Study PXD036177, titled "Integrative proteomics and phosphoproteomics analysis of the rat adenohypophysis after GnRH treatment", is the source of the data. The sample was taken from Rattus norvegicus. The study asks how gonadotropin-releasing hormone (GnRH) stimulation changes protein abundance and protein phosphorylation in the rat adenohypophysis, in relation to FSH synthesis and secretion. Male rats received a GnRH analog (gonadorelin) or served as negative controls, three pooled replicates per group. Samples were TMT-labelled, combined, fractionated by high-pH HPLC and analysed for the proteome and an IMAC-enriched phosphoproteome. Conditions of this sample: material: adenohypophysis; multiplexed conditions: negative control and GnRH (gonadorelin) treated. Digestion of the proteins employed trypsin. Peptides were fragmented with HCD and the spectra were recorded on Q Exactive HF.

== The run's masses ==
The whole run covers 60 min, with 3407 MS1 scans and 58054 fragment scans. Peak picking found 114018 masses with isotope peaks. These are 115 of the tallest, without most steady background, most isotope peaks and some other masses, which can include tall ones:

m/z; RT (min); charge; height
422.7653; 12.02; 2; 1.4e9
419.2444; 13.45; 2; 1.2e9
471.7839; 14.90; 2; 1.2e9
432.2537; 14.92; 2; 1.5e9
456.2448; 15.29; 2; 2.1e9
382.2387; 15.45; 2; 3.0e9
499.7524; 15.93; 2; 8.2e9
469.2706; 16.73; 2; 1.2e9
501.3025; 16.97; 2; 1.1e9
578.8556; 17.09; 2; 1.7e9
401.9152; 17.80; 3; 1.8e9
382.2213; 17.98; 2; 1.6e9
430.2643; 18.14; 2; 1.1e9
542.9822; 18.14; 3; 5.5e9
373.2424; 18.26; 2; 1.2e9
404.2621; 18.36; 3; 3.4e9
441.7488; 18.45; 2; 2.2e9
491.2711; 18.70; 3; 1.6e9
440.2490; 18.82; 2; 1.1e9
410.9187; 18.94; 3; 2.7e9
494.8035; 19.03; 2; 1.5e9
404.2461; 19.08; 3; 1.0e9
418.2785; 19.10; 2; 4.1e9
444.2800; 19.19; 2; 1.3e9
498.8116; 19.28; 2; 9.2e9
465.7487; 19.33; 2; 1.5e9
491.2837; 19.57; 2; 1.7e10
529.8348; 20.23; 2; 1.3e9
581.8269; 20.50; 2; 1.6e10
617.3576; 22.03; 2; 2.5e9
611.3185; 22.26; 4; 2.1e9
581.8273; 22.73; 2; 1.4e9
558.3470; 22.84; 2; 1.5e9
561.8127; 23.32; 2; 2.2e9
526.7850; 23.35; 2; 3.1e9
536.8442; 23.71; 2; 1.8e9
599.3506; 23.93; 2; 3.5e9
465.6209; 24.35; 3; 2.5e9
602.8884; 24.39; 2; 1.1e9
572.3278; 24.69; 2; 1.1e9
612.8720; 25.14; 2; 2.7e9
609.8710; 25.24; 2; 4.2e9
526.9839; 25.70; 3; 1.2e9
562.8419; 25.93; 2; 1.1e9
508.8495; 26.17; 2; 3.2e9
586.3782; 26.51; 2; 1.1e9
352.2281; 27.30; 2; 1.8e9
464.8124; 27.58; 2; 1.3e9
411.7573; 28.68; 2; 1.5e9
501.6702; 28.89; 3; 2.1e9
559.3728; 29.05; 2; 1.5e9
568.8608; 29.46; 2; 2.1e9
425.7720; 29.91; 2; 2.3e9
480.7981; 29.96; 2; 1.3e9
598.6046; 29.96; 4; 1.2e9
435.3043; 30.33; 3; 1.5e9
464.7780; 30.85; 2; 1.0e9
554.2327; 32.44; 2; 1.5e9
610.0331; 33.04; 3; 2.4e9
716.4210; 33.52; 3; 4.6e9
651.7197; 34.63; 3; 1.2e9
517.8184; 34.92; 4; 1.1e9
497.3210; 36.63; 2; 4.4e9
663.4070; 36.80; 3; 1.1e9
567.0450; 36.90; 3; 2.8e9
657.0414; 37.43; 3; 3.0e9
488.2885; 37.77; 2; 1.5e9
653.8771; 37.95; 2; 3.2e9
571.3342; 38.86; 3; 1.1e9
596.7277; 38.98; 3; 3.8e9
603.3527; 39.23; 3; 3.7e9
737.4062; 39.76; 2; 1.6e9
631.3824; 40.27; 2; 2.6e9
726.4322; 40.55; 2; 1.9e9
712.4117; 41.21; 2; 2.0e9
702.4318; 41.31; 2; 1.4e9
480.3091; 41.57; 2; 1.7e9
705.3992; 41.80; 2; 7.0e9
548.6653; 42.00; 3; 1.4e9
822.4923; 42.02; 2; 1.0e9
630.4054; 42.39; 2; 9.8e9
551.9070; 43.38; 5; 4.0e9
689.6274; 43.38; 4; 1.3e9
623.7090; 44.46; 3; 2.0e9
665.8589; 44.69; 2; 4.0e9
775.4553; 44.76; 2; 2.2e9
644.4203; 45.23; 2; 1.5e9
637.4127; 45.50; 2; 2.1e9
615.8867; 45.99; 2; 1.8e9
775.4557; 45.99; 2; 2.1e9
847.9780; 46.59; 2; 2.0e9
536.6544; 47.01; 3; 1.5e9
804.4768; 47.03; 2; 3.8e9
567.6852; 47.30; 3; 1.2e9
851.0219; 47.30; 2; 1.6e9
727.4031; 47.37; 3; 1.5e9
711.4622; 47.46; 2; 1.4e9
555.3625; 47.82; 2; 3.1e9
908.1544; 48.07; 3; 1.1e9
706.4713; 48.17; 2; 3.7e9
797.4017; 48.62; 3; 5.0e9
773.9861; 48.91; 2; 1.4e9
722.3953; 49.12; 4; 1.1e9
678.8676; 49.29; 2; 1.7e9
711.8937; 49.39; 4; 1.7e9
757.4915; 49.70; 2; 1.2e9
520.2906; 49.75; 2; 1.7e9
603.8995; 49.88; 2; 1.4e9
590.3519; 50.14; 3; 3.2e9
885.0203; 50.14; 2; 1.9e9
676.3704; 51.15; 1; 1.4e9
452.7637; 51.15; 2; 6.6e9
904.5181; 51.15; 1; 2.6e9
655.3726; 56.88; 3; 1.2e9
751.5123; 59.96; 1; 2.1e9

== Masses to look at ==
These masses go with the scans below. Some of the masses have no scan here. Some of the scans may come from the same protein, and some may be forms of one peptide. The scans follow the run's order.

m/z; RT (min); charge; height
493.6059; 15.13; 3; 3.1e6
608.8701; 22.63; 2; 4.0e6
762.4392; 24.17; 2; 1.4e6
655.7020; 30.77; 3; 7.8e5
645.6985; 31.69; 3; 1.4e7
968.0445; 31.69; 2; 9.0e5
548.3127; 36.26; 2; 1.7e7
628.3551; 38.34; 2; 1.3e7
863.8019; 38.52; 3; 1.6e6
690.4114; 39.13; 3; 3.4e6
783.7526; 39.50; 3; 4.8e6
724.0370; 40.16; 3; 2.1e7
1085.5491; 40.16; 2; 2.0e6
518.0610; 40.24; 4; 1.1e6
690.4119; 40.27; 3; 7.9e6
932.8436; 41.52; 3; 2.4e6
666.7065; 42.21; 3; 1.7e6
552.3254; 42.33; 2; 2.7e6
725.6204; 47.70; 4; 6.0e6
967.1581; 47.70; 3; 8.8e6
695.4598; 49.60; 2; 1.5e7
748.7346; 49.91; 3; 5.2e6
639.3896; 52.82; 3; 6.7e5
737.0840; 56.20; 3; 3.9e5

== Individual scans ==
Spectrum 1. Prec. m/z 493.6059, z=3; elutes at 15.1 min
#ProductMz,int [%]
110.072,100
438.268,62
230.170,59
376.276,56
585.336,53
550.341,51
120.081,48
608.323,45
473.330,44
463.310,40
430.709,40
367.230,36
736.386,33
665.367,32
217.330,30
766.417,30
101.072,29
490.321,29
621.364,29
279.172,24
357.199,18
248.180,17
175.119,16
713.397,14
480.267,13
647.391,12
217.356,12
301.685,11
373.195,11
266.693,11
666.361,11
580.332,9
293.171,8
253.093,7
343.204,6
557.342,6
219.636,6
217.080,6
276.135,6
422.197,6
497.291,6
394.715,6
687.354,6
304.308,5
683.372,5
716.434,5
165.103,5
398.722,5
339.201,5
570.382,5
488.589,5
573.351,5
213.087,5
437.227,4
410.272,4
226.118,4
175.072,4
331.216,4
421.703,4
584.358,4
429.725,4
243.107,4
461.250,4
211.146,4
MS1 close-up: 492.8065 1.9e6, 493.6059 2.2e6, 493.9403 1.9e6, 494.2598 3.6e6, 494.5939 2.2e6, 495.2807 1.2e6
Match: (tmt)-HAFQTDSSK(tmt) [0.99]
Identified fragments: 101.072 (imm. Q); 110.072 (imm. H); 120.081 (imm. F); 175.072 (int SS); 217.080 (int TD); 219.636 (b2++); 230.170 (tag ion); 276.135 (int FQ); 293.171 (b3++); 357.199 (b4++); 367.230 (b1); 376.276 (y1); 398.722 (b5-H2O++); 410.272 (a2); 438.268 (b2); 463.310 (y2); 550.341 (y3); 557.342 (a3); 585.336 (b3); 665.367 (y4); 713.397 (b4); 766.417 (y5)

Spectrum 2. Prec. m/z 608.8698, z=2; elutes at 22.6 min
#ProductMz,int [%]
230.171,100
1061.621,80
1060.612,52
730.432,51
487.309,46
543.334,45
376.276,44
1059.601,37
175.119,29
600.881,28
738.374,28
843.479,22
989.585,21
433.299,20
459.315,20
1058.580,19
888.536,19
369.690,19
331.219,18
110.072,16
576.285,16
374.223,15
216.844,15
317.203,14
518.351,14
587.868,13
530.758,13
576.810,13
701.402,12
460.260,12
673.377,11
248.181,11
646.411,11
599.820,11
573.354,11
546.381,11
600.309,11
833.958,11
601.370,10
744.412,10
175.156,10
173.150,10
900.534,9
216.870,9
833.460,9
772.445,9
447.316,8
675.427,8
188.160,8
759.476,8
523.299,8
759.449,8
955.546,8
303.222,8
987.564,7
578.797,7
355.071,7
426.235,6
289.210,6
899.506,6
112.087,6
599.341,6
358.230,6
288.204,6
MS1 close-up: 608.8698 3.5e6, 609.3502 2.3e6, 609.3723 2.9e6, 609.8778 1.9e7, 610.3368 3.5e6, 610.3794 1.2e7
Match: (tmt)-SGLPAEGK(tmt) [0.99]
Identified fragments: 230.171 (tag ion); 289.210 (a1); 317.203 (b1); 374.223 (b2); 376.276 (y1); 433.299 (y2); 459.315 (a3); 487.309 (b3); 730.432 (y5); 900.534 (y7)

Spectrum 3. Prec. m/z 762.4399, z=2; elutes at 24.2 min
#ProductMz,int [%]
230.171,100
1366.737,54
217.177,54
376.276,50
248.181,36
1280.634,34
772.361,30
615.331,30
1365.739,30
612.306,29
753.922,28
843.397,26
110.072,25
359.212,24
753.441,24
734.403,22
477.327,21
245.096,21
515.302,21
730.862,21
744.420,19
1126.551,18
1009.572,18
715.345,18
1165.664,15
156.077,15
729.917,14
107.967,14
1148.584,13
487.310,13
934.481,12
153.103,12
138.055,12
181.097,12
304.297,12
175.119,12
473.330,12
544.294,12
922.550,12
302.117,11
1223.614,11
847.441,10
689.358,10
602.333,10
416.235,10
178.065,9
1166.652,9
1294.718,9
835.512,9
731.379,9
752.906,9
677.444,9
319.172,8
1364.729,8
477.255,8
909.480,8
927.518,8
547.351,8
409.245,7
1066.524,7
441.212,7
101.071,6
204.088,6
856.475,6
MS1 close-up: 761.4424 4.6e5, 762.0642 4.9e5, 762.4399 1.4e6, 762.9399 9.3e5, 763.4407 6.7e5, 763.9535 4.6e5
Match: (tmt)-EGVSSSASITK(tmt) [0.99]
Identified fragments: 230.171 (tag ion); 359.212 (b1); 376.276 (y1); 409.245 (y6-H2O++); 416.235 (b2); 477.327 (y2); 487.310 (a3); 515.302 (b3); 602.333 (b4); 677.444 (y4); 689.358 (b5); 753.441 (precursor-H2O++); 753.922 (precursor-NH3++); 835.512 (y6); 847.441 (b7); 922.550 (y7); 934.481 (b8); 1009.572 (y8); 1148.584 (b10); 1165.664 (y10)

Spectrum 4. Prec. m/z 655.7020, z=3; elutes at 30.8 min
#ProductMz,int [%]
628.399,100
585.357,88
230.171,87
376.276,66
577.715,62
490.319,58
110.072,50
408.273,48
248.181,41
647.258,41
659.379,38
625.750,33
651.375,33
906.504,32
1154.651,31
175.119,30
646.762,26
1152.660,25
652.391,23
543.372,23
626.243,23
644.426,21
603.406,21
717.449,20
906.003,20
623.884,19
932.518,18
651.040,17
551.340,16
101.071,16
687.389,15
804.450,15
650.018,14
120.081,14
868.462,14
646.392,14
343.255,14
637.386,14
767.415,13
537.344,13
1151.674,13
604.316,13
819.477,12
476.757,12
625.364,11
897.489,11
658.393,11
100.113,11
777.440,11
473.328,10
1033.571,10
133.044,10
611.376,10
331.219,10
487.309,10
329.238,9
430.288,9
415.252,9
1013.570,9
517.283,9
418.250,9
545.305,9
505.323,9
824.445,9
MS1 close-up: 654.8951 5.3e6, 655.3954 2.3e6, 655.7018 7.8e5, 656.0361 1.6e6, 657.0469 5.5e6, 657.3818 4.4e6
Match: (tmt)-VTITC(cam)QTSQNINK(tmt) [0.99]
Identified fragments: 101.071 (imm. Q); 133.044 (imm. C(cam)); 230.171 (tag ion); 329.238 (b1); 376.276 (y1); 430.288 (b2); 490.319 (y2); 543.372 (b3); 603.406 (y3); 644.426 (b4); 650.018 (precursor-NH3+++); 717.449 (y4); 804.450 (b5); 932.518 (b6); 1033.571 (b7)

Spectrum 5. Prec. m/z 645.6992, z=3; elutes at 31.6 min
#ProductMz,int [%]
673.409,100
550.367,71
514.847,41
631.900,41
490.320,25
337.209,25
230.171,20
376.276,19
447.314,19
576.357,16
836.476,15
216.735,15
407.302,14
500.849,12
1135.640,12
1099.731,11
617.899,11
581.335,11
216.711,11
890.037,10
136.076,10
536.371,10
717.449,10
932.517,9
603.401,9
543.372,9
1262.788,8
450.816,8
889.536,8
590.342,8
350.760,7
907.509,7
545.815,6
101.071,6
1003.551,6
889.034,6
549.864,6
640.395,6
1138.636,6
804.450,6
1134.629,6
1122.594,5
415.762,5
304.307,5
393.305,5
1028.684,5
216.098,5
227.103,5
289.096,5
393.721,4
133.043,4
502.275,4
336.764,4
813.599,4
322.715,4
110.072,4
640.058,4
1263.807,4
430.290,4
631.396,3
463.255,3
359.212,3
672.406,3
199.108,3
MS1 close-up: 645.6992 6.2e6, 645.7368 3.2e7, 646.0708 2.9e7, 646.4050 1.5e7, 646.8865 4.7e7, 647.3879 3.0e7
Match: (tmt)-VTITC(cam)QASQNINK(tmt) [0.90]
Identified fragments: 101.071 (imm. Q); 133.043 (imm. C(cam)); 230.171 (tag ion); 376.276 (y1); 430.290 (b2); 490.320 (y2); 543.372 (b3); 603.401 (y3); 717.449 (y4); 804.450 (b5); 932.517 (b6); 1003.551 (b7)

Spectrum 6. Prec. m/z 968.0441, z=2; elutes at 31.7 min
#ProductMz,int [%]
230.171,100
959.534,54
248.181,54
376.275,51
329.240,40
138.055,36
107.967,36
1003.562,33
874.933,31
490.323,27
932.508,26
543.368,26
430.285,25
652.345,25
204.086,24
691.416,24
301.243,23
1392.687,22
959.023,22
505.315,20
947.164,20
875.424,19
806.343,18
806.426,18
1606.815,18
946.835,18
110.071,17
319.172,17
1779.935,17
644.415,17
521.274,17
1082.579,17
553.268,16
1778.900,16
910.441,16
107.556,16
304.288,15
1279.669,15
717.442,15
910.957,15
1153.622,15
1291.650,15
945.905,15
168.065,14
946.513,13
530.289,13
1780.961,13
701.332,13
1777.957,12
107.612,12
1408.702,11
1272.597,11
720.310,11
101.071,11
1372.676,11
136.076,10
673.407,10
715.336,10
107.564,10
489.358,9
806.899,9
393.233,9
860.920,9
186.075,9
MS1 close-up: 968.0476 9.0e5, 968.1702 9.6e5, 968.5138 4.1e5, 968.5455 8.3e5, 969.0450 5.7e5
The same neutral mass as scan 5, at another charge and at about the same time. Shared peaks include that scan's b2, b3, b6, b7, y1, y2 and y4.
Match: (tmt)-VTITC(cam)QASQNINK(tmt) [0.99]
Identified fragments: 101.071 (imm. Q); 230.171 (tag ion); 301.243 (a1); 329.240 (b1); 376.275 (y1); 430.285 (b2); 490.323 (y2); 543.368 (b3); 644.415 (b4); 717.442 (y4); 932.508 (b6); 959.023 (precursor-H2O++); 959.534 (precursor-NH3++); 1003.562 (b7); 1291.650 (y9); 1392.687 (y10); 1606.815 (y12)

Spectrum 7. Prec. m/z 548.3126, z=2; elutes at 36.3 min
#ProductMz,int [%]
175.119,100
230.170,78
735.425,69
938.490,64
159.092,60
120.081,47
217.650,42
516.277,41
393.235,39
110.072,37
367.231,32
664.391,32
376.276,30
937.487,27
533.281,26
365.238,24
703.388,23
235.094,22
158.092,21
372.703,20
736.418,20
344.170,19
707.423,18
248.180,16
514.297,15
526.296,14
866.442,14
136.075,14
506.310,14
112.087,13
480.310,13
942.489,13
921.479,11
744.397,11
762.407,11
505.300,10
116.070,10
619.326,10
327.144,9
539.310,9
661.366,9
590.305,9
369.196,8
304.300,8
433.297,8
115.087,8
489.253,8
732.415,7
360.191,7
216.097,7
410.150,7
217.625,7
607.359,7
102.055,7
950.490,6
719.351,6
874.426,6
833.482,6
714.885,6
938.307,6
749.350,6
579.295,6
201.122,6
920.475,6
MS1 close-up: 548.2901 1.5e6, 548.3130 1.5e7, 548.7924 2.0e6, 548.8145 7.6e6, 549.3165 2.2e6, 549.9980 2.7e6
Match: (tmt)-YLTGAWR [0.99]
Identified fragments: 112.087 (imm. R-NH3); 136.075 (imm. Y); 158.092 (y1-NH3); 159.092 (imm. W); 175.119 (y1); 230.170 (tag ion); 344.170 (y2-NH3); 365.238 (a1); 393.235 (b1); 489.253 (y4); 506.310 (b2); 539.310 (precursor-H2O++); 590.305 (y5); 607.359 (b3); 664.391 (b4); 703.388 (y6); 735.425 (b5)

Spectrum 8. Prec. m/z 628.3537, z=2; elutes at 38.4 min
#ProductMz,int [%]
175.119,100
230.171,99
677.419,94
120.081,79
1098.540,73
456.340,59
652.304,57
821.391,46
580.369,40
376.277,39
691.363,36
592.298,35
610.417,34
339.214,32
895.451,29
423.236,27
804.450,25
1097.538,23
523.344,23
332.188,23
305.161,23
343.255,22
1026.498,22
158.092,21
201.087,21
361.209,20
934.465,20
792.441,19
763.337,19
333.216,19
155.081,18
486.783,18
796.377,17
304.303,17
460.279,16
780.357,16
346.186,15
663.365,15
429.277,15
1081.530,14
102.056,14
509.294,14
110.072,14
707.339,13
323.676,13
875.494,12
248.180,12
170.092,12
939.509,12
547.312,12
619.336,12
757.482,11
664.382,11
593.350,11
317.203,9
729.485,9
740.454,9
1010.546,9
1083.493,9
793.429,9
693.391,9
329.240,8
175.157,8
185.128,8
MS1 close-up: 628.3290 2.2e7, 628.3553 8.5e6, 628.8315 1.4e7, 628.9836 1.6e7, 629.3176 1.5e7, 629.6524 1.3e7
Match: (tmt)-SYLAQFAAR [0.99]
Identified fragments: 120.081 (imm. F); 158.092 (y1-NH3); 175.119 (y1); 230.171 (tag ion); 317.203 (b1); 332.188 (y6++); 593.350 (b3); 619.336 (precursor-H2O++); 663.365 (y6); 664.382 (b4); 792.441 (b5); 939.509 (b6); 1010.546 (b7)
Apparently also in the isolation window: (tmt)-MVSC(cam)NIFR (2+, m/z 628.33): 460.279 (b2); 547.312 (b3); 707.339 (b4); 796.377 (y6); 821.391 (b5); 895.451 (y7); 934.465 (b6)

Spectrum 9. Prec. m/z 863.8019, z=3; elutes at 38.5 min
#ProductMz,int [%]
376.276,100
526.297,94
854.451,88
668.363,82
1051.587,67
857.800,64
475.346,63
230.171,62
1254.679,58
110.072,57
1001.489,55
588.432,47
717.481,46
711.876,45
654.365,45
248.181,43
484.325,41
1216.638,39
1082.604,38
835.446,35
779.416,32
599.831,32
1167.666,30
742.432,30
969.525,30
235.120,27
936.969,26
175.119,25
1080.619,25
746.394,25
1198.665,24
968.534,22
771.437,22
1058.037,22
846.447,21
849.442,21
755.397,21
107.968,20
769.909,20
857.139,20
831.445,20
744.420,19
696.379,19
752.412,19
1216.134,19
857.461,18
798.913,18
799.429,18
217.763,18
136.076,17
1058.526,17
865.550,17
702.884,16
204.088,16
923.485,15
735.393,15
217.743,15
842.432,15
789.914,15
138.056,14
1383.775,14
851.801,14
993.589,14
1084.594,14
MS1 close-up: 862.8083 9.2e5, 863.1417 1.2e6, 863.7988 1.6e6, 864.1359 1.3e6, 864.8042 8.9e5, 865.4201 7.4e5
Match: (tmt)-K(tmt)EGYDFHSSSEFEIVK(tmt) [0.99]
Identified fragments: 110.072 (imm. H); 136.076 (imm. Y); 230.171 (tag ion); 376.276 (y1); 475.346 (y2); 526.297 (b5++); 588.432 (y3); 599.831 (b6++); 668.363 (b7++); 696.379 (y10++); 702.884 (b8-H2O++); 711.876 (b8++); 717.481 (y4); 746.394 (b9-H2O++); 755.397 (b9++); 769.909 (y11++); 789.914 (b10-H2O++); 798.913 (b10++); 857.800 (precursor-H2O+++); 936.969 (b12++); 993.589 (y6); 1001.489 (b13++); 1051.587 (b5); 1058.037 (b14++); 1080.619 (y7); 1167.666 (y8); 1198.665 (b6); 1254.679 (y9)

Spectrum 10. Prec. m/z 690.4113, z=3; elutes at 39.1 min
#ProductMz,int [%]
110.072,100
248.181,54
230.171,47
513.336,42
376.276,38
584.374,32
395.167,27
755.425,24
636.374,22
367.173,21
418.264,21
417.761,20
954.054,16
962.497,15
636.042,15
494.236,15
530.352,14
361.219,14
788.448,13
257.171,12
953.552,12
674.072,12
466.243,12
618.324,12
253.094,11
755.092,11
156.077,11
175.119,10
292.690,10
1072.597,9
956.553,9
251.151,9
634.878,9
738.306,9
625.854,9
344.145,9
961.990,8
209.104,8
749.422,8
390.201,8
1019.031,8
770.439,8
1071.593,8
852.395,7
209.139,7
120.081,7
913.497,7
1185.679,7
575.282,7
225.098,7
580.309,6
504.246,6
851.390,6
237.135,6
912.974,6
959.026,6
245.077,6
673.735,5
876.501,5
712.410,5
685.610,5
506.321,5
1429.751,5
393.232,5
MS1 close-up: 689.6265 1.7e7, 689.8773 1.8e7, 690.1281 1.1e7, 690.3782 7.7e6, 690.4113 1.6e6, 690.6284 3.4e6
Match: (tmt)-YIAWYQQK(tmt)PGK(tmt) [0.45] / (tmt)-YLAWYQQK(tmt)PGK(tmt) [0.45]
Mass alone cannot separate the I and L versions.
Identified fragments (best match): 230.171 (tag ion); 376.276 (y1); 393.232 (b1); 506.321 (b2); 530.352 (y3); 770.439 (b8++)

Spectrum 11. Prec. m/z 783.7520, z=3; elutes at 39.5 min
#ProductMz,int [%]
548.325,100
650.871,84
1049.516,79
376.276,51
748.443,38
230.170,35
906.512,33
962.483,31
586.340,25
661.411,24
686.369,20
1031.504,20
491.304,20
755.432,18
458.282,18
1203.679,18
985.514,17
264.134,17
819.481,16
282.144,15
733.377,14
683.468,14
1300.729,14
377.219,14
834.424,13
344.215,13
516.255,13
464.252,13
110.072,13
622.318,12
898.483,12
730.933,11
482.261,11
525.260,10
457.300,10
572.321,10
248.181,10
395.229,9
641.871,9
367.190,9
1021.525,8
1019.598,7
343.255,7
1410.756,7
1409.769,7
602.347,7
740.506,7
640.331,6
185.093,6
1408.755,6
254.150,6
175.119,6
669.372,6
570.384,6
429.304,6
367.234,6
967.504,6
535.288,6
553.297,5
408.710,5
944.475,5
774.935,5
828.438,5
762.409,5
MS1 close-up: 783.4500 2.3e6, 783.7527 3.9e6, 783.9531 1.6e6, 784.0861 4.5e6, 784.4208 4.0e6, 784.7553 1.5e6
Match: (tmt)-DIQM(ox)TQSPPSLSASLGDK(tmt) [0.98]
Identified fragments: 185.093 (int SP); 230.170 (tag ion); 264.134 (int SPP-H2O); 282.144 (int SPP); 376.276 (y1); 395.229 (int PPSL); 458.282 (b2); 482.261 (int PPSLS); 491.304 (y2); 548.325 (y3); 553.297 (int PPSLSA); 586.340 (b3); 602.347 (y10++); 641.871 (y11-H2O++); 650.871 (y11++); 661.411 (y4); 733.377 (b4); 748.443 (y5); 819.481 (y6); 834.424 (b5); 898.483 (b6-CH4SO); 906.512 (y7); 944.475 (b6-H2O); 962.483 (b6); 985.514 (b7-CH4SO); 1019.598 (y8); 1021.525 (a7); 1031.504 (b7-H2O); 1049.516 (b7); 1203.679 (y10); 1300.729 (y11)

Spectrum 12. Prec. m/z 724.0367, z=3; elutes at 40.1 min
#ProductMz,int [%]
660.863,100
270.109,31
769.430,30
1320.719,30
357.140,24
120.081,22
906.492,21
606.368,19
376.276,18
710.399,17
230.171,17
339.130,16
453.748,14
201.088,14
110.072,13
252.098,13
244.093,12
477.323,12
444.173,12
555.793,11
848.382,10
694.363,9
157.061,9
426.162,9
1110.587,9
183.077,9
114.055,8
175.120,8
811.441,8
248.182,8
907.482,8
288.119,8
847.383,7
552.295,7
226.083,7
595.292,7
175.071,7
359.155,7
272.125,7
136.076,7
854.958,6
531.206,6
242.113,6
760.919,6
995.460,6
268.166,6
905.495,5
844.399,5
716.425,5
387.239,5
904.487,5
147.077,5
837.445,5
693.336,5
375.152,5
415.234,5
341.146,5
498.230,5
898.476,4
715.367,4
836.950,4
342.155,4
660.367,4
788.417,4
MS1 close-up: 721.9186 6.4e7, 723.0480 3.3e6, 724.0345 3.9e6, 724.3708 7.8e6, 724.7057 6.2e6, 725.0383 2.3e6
Match: (ac)-ASSSSSTTVPLGFHYETK(tmt) [0.99]
Identified fragments: 110.072 (imm. H); 114.055 (b1); 120.081 (imm. F); 136.076 (imm. Y); 147.077 (int SS-CO); 157.061 (int SS-H2O); 175.071 (int SS); 183.077 (b2-H2O); 201.088 (b2); 230.171 (tag ion); 268.166 (int PLG); 270.109 (b3-H2O); 288.119 (b3); 342.155 (int GFH); 357.140 (b4-H2O); 375.152 (b4); 376.276 (y1); 415.234 (int PLGF); 444.173 (b5-H2O); 453.748 (y5++); 477.323 (y2); 531.206 (b6-H2O); 552.295 (int PLGFH); 555.793 (y7++); 606.368 (y3); 660.863 (y9++); 710.399 (y10++); 760.919 (y11++); 769.430 (y4); 811.441 (y12++); 847.383 (b16++); 854.958 (y13++); 898.476 (y14++); 906.492 (y5); 1110.587 (y7); 1320.719 (y9)

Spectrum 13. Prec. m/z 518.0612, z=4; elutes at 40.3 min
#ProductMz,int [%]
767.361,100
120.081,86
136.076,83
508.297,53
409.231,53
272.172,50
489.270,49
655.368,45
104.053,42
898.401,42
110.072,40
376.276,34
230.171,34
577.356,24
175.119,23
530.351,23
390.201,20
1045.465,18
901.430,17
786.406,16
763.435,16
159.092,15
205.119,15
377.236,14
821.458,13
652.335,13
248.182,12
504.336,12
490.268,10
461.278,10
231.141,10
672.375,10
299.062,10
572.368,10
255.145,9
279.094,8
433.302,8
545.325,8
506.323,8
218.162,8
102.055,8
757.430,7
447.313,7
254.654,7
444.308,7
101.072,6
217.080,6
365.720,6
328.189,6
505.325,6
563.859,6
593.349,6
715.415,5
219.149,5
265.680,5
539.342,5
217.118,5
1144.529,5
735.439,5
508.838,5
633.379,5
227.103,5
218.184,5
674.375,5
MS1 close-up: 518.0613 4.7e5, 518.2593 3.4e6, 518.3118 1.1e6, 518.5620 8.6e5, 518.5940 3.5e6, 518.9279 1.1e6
Match: (tmt)-YIAWYQQK(tmt)PGK(tmt) [0.50] / (tmt)-YLAWYQQK(tmt)PGK(tmt) [0.50]
Mass alone cannot separate the I and L versions.
Identified fragments (best match): 101.072 (imm. Q); 136.076 (imm. Y); 159.092 (imm. W); 230.171 (tag ion); 265.680 (y3++); 376.276 (y1); 433.302 (y2); 444.308 (y4++); 506.323 (b2); 530.351 (y3); 563.859 (y6-NH3++); 572.368 (y6++); 577.356 (b3); 735.439 (a4); 763.435 (b4)

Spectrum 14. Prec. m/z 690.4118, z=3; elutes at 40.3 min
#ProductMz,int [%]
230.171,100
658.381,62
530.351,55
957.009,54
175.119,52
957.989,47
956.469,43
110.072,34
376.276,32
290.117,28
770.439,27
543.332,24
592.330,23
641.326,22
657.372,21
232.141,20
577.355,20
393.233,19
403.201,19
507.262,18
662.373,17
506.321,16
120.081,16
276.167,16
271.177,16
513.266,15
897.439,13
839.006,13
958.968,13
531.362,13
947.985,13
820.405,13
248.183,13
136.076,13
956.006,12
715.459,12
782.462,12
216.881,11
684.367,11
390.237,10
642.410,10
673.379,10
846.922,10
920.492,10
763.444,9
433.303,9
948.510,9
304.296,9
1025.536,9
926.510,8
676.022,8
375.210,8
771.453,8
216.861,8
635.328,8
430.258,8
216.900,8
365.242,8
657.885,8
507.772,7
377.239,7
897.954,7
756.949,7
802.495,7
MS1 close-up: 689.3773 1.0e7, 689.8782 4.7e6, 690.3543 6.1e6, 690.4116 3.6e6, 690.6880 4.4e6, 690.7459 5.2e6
Match: (tmt)-YIAWYQQK(tmt)PGK(tmt) [0.50] / (tmt)-YLAWYQQK(tmt)PGK(tmt) [0.50]
Mass alone cannot separate the I and L versions.
Identified fragments (best match): 136.076 (imm. Y); 230.171 (tag ion); 365.242 (a1); 376.276 (y1); 393.233 (b1); 433.303 (y2); 506.321 (b2); 530.351 (y3); 577.355 (b3); 763.444 (b4); 770.439 (b8++); 782.462 (y9++); 839.006 (y10++); 926.510 (b5)

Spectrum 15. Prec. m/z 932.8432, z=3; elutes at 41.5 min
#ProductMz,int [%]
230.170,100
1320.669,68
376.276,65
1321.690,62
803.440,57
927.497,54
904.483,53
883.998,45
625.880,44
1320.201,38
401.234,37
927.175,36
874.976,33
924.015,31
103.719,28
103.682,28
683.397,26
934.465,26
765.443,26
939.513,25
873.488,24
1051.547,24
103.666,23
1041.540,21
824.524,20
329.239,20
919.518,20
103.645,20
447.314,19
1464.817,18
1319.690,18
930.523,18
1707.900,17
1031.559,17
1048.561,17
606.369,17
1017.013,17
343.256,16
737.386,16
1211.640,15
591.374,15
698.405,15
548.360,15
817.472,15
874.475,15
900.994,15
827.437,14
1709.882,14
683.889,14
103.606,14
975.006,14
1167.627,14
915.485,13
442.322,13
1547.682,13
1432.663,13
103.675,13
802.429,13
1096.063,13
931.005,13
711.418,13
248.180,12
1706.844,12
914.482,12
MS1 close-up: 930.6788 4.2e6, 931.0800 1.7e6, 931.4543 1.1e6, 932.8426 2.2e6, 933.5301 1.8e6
Match: (tmt)-AC(cam)YLSINPQK(tmt)DEALETEK(tmt) [0.99]
Identified fragments: 230.170 (tag ion); 376.276 (y1); 606.369 (y3); 698.405 (int PQK(tmt)D); 737.386 (b4); 817.472 (b10++); 873.488 (y11++); 874.976 (b11++); 919.518 (y6); 927.175 (precursor-NH3+++); 930.523 (y12++); 939.513 (b12++); 975.006 (b13++); 1031.559 (b14++); 1048.561 (y7); 1051.547 (b7); 1096.063 (b15++)

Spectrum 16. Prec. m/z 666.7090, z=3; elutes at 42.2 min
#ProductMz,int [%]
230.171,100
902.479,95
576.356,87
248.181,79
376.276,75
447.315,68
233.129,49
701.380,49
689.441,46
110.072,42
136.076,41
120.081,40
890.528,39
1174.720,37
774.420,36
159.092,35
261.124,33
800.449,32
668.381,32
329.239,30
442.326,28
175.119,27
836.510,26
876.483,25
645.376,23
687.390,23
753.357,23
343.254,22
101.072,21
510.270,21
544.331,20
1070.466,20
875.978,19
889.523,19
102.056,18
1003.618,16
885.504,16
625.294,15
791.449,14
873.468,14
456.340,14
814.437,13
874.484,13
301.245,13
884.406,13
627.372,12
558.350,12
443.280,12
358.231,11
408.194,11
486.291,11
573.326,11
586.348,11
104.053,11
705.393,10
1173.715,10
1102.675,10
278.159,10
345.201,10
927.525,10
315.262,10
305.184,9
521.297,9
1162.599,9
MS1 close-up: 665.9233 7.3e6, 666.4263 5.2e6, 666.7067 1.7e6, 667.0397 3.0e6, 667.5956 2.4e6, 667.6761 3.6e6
Match: (tmt)-NVTTEQPYFIEAK(tmt) [0.90]
Identified fragments: 101.072 (imm. Q); 102.056 (imm. E); 120.081 (imm. F); 136.076 (imm. Y); 230.171 (tag ion); 376.276 (y1); 408.194 (int PYF); 443.280 (b2); 447.315 (y2); 544.331 (b3); 558.350 (y3-H2O); 576.356 (y3); 627.372 (b4-H2O); 645.376 (b4); 689.441 (y4); 774.420 (b5); 836.510 (y5); 874.484 (a6); 902.479 (b6); 1162.599 (b8)

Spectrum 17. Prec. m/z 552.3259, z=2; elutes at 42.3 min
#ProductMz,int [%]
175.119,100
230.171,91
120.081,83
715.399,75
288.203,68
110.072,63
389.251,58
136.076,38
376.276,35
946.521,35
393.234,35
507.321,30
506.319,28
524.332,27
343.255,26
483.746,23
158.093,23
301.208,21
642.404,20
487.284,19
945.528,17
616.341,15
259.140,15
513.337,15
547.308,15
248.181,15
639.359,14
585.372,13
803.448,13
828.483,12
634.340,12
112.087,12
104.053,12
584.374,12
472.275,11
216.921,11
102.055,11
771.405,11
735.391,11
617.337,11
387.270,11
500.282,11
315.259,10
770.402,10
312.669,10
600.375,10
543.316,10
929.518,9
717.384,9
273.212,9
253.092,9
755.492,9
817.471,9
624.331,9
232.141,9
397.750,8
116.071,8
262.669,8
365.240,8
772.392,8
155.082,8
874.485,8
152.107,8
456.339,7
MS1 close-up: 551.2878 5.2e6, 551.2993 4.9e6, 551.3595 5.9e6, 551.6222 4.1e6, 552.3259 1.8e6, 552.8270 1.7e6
Match: (tmt)-AWLDITR [0.99]
Identified fragments: 112.087 (imm. R-NH3); 158.093 (y1-NH3); 175.119 (y1); 230.171 (tag ion); 259.140 (y2-NH3); 273.212 (a1); 301.208 (b1); 389.251 (y3); 487.284 (b2); 543.316 (precursor-H2O++); 600.375 (b3); 715.399 (b4); 803.448 (y6); 828.483 (b5)
Apparently also in the isolation window: (tmt)-YPGSTFMDHVLR (3+, m/z 551.29): 288.203 (y2); 387.270 (y3); 524.332 (y4); 547.308 (b3); 634.340 (b4); 639.359 (y5); 735.391 (b5); 770.402 (y6)

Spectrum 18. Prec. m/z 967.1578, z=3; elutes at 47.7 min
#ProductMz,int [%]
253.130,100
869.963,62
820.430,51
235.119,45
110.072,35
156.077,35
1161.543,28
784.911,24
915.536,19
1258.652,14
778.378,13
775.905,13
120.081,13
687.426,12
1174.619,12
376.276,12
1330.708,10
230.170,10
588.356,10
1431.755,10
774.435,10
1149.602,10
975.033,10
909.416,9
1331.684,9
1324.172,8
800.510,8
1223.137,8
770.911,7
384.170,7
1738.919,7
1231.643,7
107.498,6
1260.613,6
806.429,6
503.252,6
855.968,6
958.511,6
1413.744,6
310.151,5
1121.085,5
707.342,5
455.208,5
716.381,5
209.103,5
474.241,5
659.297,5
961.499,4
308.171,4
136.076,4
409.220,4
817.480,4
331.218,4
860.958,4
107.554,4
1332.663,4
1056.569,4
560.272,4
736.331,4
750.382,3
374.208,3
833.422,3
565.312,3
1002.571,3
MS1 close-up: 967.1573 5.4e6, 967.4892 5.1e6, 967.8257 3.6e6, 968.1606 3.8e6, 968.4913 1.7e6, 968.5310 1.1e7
Match: (tmt)-TTGVVLDSGDGVTHAVPIYEGFAMPH [0.99]
Identified fragments: 110.072 (imm. H); 120.081 (imm. F); 136.076 (imm. Y); 156.077 (y1); 209.103 (int HA); 230.170 (tag ion); 235.119 (y2-H2O); 253.130 (y2); 308.171 (int HAV); 310.151 (int THA); 331.218 (b1); 374.208 (int PIY); 384.170 (y3); 409.220 (int VTHA); 455.208 (y4); 503.252 (int PIYE); 560.272 (int PIYEG); 588.356 (b4); 659.297 (y6); 687.426 (b5); 707.342 (int PIYEGF); 775.905 (b14-H2O++); 784.911 (b14++); 800.510 (b6); 820.430 (b15++); 860.958 (b16-H2O++); 869.963 (b16++); 915.536 (b7); 975.033 (b18++); 1002.571 (b8); 1056.569 (b19++); 1121.085 (b20++); 1149.602 (b21++); 1161.543 (y10); 1174.619 (b10); 1223.137 (b22++); 1231.643 (b11); 1258.652 (b23++); 1260.613 (y11); 1324.172 (b24++); 1330.708 (b12); 1413.744 (b13-H2O); 1431.755 (b13); 1738.919 (b16)

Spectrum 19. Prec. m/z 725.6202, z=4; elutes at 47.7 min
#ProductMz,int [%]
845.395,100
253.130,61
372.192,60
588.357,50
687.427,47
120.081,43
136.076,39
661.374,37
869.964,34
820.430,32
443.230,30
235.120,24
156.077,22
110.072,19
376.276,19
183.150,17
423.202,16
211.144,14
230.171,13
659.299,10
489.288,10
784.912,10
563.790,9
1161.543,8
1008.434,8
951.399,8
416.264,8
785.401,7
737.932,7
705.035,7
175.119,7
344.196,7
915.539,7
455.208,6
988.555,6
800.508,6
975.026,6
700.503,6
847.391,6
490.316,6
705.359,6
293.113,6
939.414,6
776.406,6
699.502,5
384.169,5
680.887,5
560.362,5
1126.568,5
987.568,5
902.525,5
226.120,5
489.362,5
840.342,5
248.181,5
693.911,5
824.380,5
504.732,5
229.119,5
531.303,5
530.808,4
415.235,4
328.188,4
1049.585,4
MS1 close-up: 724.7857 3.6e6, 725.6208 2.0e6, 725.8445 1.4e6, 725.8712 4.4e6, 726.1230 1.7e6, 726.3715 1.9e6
Same neutral mass as scan 18, at another charge and at about the same time. Recurring here: scan 18's b16++, b18++, y1, y2, y3, y4, y6 and y10.
Match: (tmt)-TTGVVLDSGDGVTHAVPIYEGFAMPH [0.99]
Identified fragments: 110.072 (imm. H); 120.081 (imm. F); 136.076 (imm. Y); 156.077 (y1); 183.150 (int PI-CO); 211.144 (int PI); 229.119 (int LD); 230.171 (tag ion); 235.120 (y2-H2O); 253.130 (y2); 293.113 (int YE); 328.188 (int VLD); 384.169 (y3); 455.208 (y4); 489.288 (b3); 560.362 (a4); 588.357 (b4); 659.299 (y6); 687.427 (b5); 784.912 (b14++); 800.508 (b6); 820.430 (b15++); 869.964 (b16++); 915.539 (b7); 951.399 (y8); 975.026 (b18++); 1161.543 (y10)

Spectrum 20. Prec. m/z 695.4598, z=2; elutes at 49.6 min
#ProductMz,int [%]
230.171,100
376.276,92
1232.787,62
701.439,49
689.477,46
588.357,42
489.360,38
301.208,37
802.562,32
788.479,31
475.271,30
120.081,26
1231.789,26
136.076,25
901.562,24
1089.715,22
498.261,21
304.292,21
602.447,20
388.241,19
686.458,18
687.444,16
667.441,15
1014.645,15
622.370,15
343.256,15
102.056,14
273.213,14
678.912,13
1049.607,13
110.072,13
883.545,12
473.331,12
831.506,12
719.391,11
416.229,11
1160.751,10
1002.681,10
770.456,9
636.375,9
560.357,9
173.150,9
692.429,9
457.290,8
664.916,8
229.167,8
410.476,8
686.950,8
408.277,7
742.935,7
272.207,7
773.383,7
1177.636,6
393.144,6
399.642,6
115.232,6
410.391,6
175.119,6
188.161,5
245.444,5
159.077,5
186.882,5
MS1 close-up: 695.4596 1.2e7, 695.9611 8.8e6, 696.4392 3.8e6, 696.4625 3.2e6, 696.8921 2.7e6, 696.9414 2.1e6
Match: (tmt)-ASSLISLLK(tmt) [0.99]
Identified fragments: 230.171 (tag ion); 273.213 (a1); 301.208 (b1); 376.276 (y1); 388.241 (b2); 475.271 (b3); 489.360 (y2); 588.357 (b4); 602.447 (y3); 686.458 (precursor-H2O++); 686.950 (precursor-NH3++); 689.477 (y4); 701.439 (b5); 770.456 (b6-H2O); 788.479 (b6); 802.562 (y5); 883.545 (b7-H2O); 901.562 (b7); 1002.681 (y7); 1014.645 (b8); 1089.715 (y8)

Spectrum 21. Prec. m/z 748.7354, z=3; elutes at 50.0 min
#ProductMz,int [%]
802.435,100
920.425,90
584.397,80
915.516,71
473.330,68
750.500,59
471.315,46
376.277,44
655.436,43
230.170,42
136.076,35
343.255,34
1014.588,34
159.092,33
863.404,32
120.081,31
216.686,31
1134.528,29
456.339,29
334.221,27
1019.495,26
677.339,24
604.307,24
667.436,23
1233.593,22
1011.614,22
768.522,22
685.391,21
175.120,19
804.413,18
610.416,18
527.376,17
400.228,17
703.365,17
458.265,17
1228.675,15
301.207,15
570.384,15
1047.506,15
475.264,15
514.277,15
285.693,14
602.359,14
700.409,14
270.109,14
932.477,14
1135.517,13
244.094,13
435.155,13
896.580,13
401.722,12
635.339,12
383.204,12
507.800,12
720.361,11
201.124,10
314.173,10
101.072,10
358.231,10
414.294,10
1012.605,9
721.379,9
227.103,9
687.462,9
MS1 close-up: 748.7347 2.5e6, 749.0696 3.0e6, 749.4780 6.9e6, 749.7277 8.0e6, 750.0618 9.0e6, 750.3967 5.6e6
Match: (tmt)-LQLALQDWDQTVETAQR [0.99]
Identified fragments: 101.072 (imm. Q); 159.092 (imm. W); 175.120 (y1); 230.170 (tag ion); 343.255 (b1); 471.315 (b2); 475.264 (y4); 584.397 (b3); 604.307 (y5); 655.436 (b4); 768.522 (b5); 896.580 (b6); 932.477 (y8); 1011.614 (b7); 1047.506 (y9); 1233.593 (y10)
Apparently also in the isolation window: (tmt)-LALC(cam)DIVVDVGGEYNPQR (3+, m/z 749.73): 414.294 (b2); 514.277 (y4); 527.376 (b3); 677.339 (y5); 802.435 (b5); 863.404 (y7); 915.516 (b6); 920.425 (y8); 1014.588 (b7); 1019.495 (y9); 1134.528 (y10)

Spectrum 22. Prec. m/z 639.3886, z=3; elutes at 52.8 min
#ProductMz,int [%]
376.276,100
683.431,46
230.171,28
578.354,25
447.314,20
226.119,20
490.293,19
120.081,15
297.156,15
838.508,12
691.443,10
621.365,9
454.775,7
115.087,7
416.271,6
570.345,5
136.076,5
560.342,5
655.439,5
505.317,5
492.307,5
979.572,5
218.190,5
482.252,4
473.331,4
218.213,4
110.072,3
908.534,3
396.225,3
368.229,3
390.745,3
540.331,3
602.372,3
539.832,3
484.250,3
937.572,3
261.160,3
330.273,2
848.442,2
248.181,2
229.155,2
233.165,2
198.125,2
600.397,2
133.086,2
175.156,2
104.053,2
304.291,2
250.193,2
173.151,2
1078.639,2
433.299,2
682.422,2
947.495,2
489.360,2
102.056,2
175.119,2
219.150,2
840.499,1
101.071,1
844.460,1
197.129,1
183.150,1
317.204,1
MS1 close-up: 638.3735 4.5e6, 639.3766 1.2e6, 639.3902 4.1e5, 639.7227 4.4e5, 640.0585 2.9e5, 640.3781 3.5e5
Match: (tmt)-SVPGLPQAVFLMAK(tmt) [0.99]
Identified fragments: 101.071 (imm. Q); 104.053 (imm. M); 120.081 (imm. F); 197.129 (int VP); 198.125 (int PQ-CO); 226.119 (int PQ); 230.171 (tag ion); 233.165 (int FL-CO); 261.160 (int FL); 297.156 (int PQA); 317.204 (b1); 376.276 (y1); 396.225 (int GLPQ); 416.271 (b2); 447.314 (y2); 560.342 (y3-H2O); 570.345 (b4); 578.354 (y3); 655.439 (a5); 683.431 (b5); 691.443 (y4); 838.508 (y5); 908.534 (b7); 937.572 (y6); 979.572 (b8); 1078.639 (b9)

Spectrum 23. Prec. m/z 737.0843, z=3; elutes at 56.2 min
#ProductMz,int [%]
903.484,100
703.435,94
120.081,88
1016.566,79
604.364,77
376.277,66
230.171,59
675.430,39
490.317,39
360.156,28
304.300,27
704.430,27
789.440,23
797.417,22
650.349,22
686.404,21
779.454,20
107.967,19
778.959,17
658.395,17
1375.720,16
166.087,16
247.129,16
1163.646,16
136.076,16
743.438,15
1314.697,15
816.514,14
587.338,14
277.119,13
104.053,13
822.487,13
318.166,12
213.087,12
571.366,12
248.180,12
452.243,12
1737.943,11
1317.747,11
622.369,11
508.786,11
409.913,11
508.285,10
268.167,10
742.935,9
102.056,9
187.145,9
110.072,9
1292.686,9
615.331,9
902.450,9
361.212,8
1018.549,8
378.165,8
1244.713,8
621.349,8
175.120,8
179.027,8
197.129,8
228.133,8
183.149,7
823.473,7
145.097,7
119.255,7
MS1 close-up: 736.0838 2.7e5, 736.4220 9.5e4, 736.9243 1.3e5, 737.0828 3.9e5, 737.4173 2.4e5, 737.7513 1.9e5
Match: (tmt)-LVESMNIFETIVNNK(tmt) [0.99]
Identified fragments: 102.056 (imm. E); 104.053 (imm. M); 120.081 (imm. F); 228.133 (int NI); 230.171 (tag ion); 277.119 (int FE); 360.156 (int FET-H2O); 376.277 (y1); 378.165 (int FET); 490.317 (y2); 571.366 (b3); 587.338 (y3-NH3); 604.364 (y3); 658.395 (b4); 686.404 (y4-NH3); 703.435 (y4); 789.440 (b5); 816.514 (y5); 903.484 (b6); 1016.566 (b7); 1163.646 (b8); 1292.686 (b9); 1375.720 (b10-H2O)

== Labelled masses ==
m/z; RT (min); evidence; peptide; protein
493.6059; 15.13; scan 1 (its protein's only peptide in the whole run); (tmt)-HAFQTDSSK(tmt); Ptpn13 (rests on one peptide)
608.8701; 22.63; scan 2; (tmt)-SGLPAEGK(tmt); Bcl2l13
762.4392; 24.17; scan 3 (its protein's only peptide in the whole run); (tmt)-EGVSSSASITK(tmt); Dsg2 (rests on one peptide)
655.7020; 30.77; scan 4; (tmt)-VTITC(cam)QTSQNINK(tmt); Ig-like domain-containing protein (B2RZB2)
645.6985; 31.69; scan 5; (tmt)-VTITC(cam)QASQNINK(tmt); a variant or close relative of Ig-like domain-containing protein (B2RZB2)
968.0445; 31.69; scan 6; (tmt)-VTITC(cam)QASQNINK(tmt); a variant or close relative of Ig-like domain-containing protein (B2RZB2)
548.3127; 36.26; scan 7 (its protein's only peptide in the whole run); (tmt)-YLTGAWR; Alg5 (rests on one peptide)
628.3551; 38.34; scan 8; (tmt)-SYLAQFAAR; Eif4g2
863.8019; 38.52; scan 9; (tmt)-K(tmt)EGYDFHSSSEFEIVK(tmt); Actr1a
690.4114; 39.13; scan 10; (tmt)-YIAWYQQK(tmt)PGK(tmt) (I or L uncertain); Ig-like domain-containing protein (B2RZB2)
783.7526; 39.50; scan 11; (tmt)-DIQM(ox)TQSPPSLSASLGDK(tmt); Ig-like domain-containing protein (B2RZB2)
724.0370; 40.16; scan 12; (ac)-ASSSSSTTVPLGFHYETK(tmt); Bcl2l13
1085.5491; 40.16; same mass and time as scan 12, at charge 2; (ac)-ASSSSSTTVPLGFHYETK(tmt); Bcl2l13
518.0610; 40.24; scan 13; (tmt)-YIAWYQQK(tmt)PGK(tmt) (I or L uncertain); Ig-like domain-containing protein (B2RZB2)
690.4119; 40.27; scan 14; (tmt)-YIAWYQQK(tmt)PGK(tmt) (I or L uncertain); Ig-like domain-containing protein (B2RZB2)
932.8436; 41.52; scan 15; (tmt)-AC(cam)YLSINPQK(tmt)DEALETEK(tmt); a variant or close relative of Actr1a
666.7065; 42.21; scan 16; (tmt)-NVTTEQPYFIEAK(tmt); Ttc21b
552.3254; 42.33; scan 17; (tmt)-AWLDITR; Ttc21b
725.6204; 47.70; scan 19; (tmt)-TTGVVLDSGDGVTHAVPIYEGFAMPH; Actr1a
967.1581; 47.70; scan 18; (tmt)-TTGVVLDSGDGVTHAVPIYEGFAMPH; Actr1a
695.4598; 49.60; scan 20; (tmt)-ASSLISLLK(tmt); Eif4g2
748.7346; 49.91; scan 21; (tmt)-LQLALQDWDQTVETAQR; Ttc21b
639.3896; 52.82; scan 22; (tmt)-SVPGLPQAVFLMAK(tmt); Ttc21b
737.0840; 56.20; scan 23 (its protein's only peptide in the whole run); (tmt)-LVESMNIFETIVNNK(tmt); Gna12 (rests on one peptide)

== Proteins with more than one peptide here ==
- Scans 2 and 12: 2 peptides of Bcl2-like 13 (Bcl2l13, A0A8I6ABQ2). These scans cover residues 2-19 and 400-407 of its 444 residues.
- Scans 4, 5, 6, 10, 11, 13 and 14: 4 peptides of Ig-like domain-containing protein (B2RZB2) or of its close relatives.
- Scans 8 and 20: 2 peptides of Eukaryotic translation initiation factor 4 gamma 2 (Eif4g2, A0ABZ3NNC4). These scans cover residues 599-607 and 640-648 of its 906 residues.
- Scans 9, 15, 18 and 19: 3 peptides of Alpha-centractin (Actr1a, P85515) or of its close relatives.
- Scans 16, 17, 21 and 22: 4 peptides of Tetratricopeptide repeat domain 21B (Ttc21b, A0A8I6GBB8). These scans cover residues 149-155, 221-237, 487-500 and 678-690 of its 1315 residues.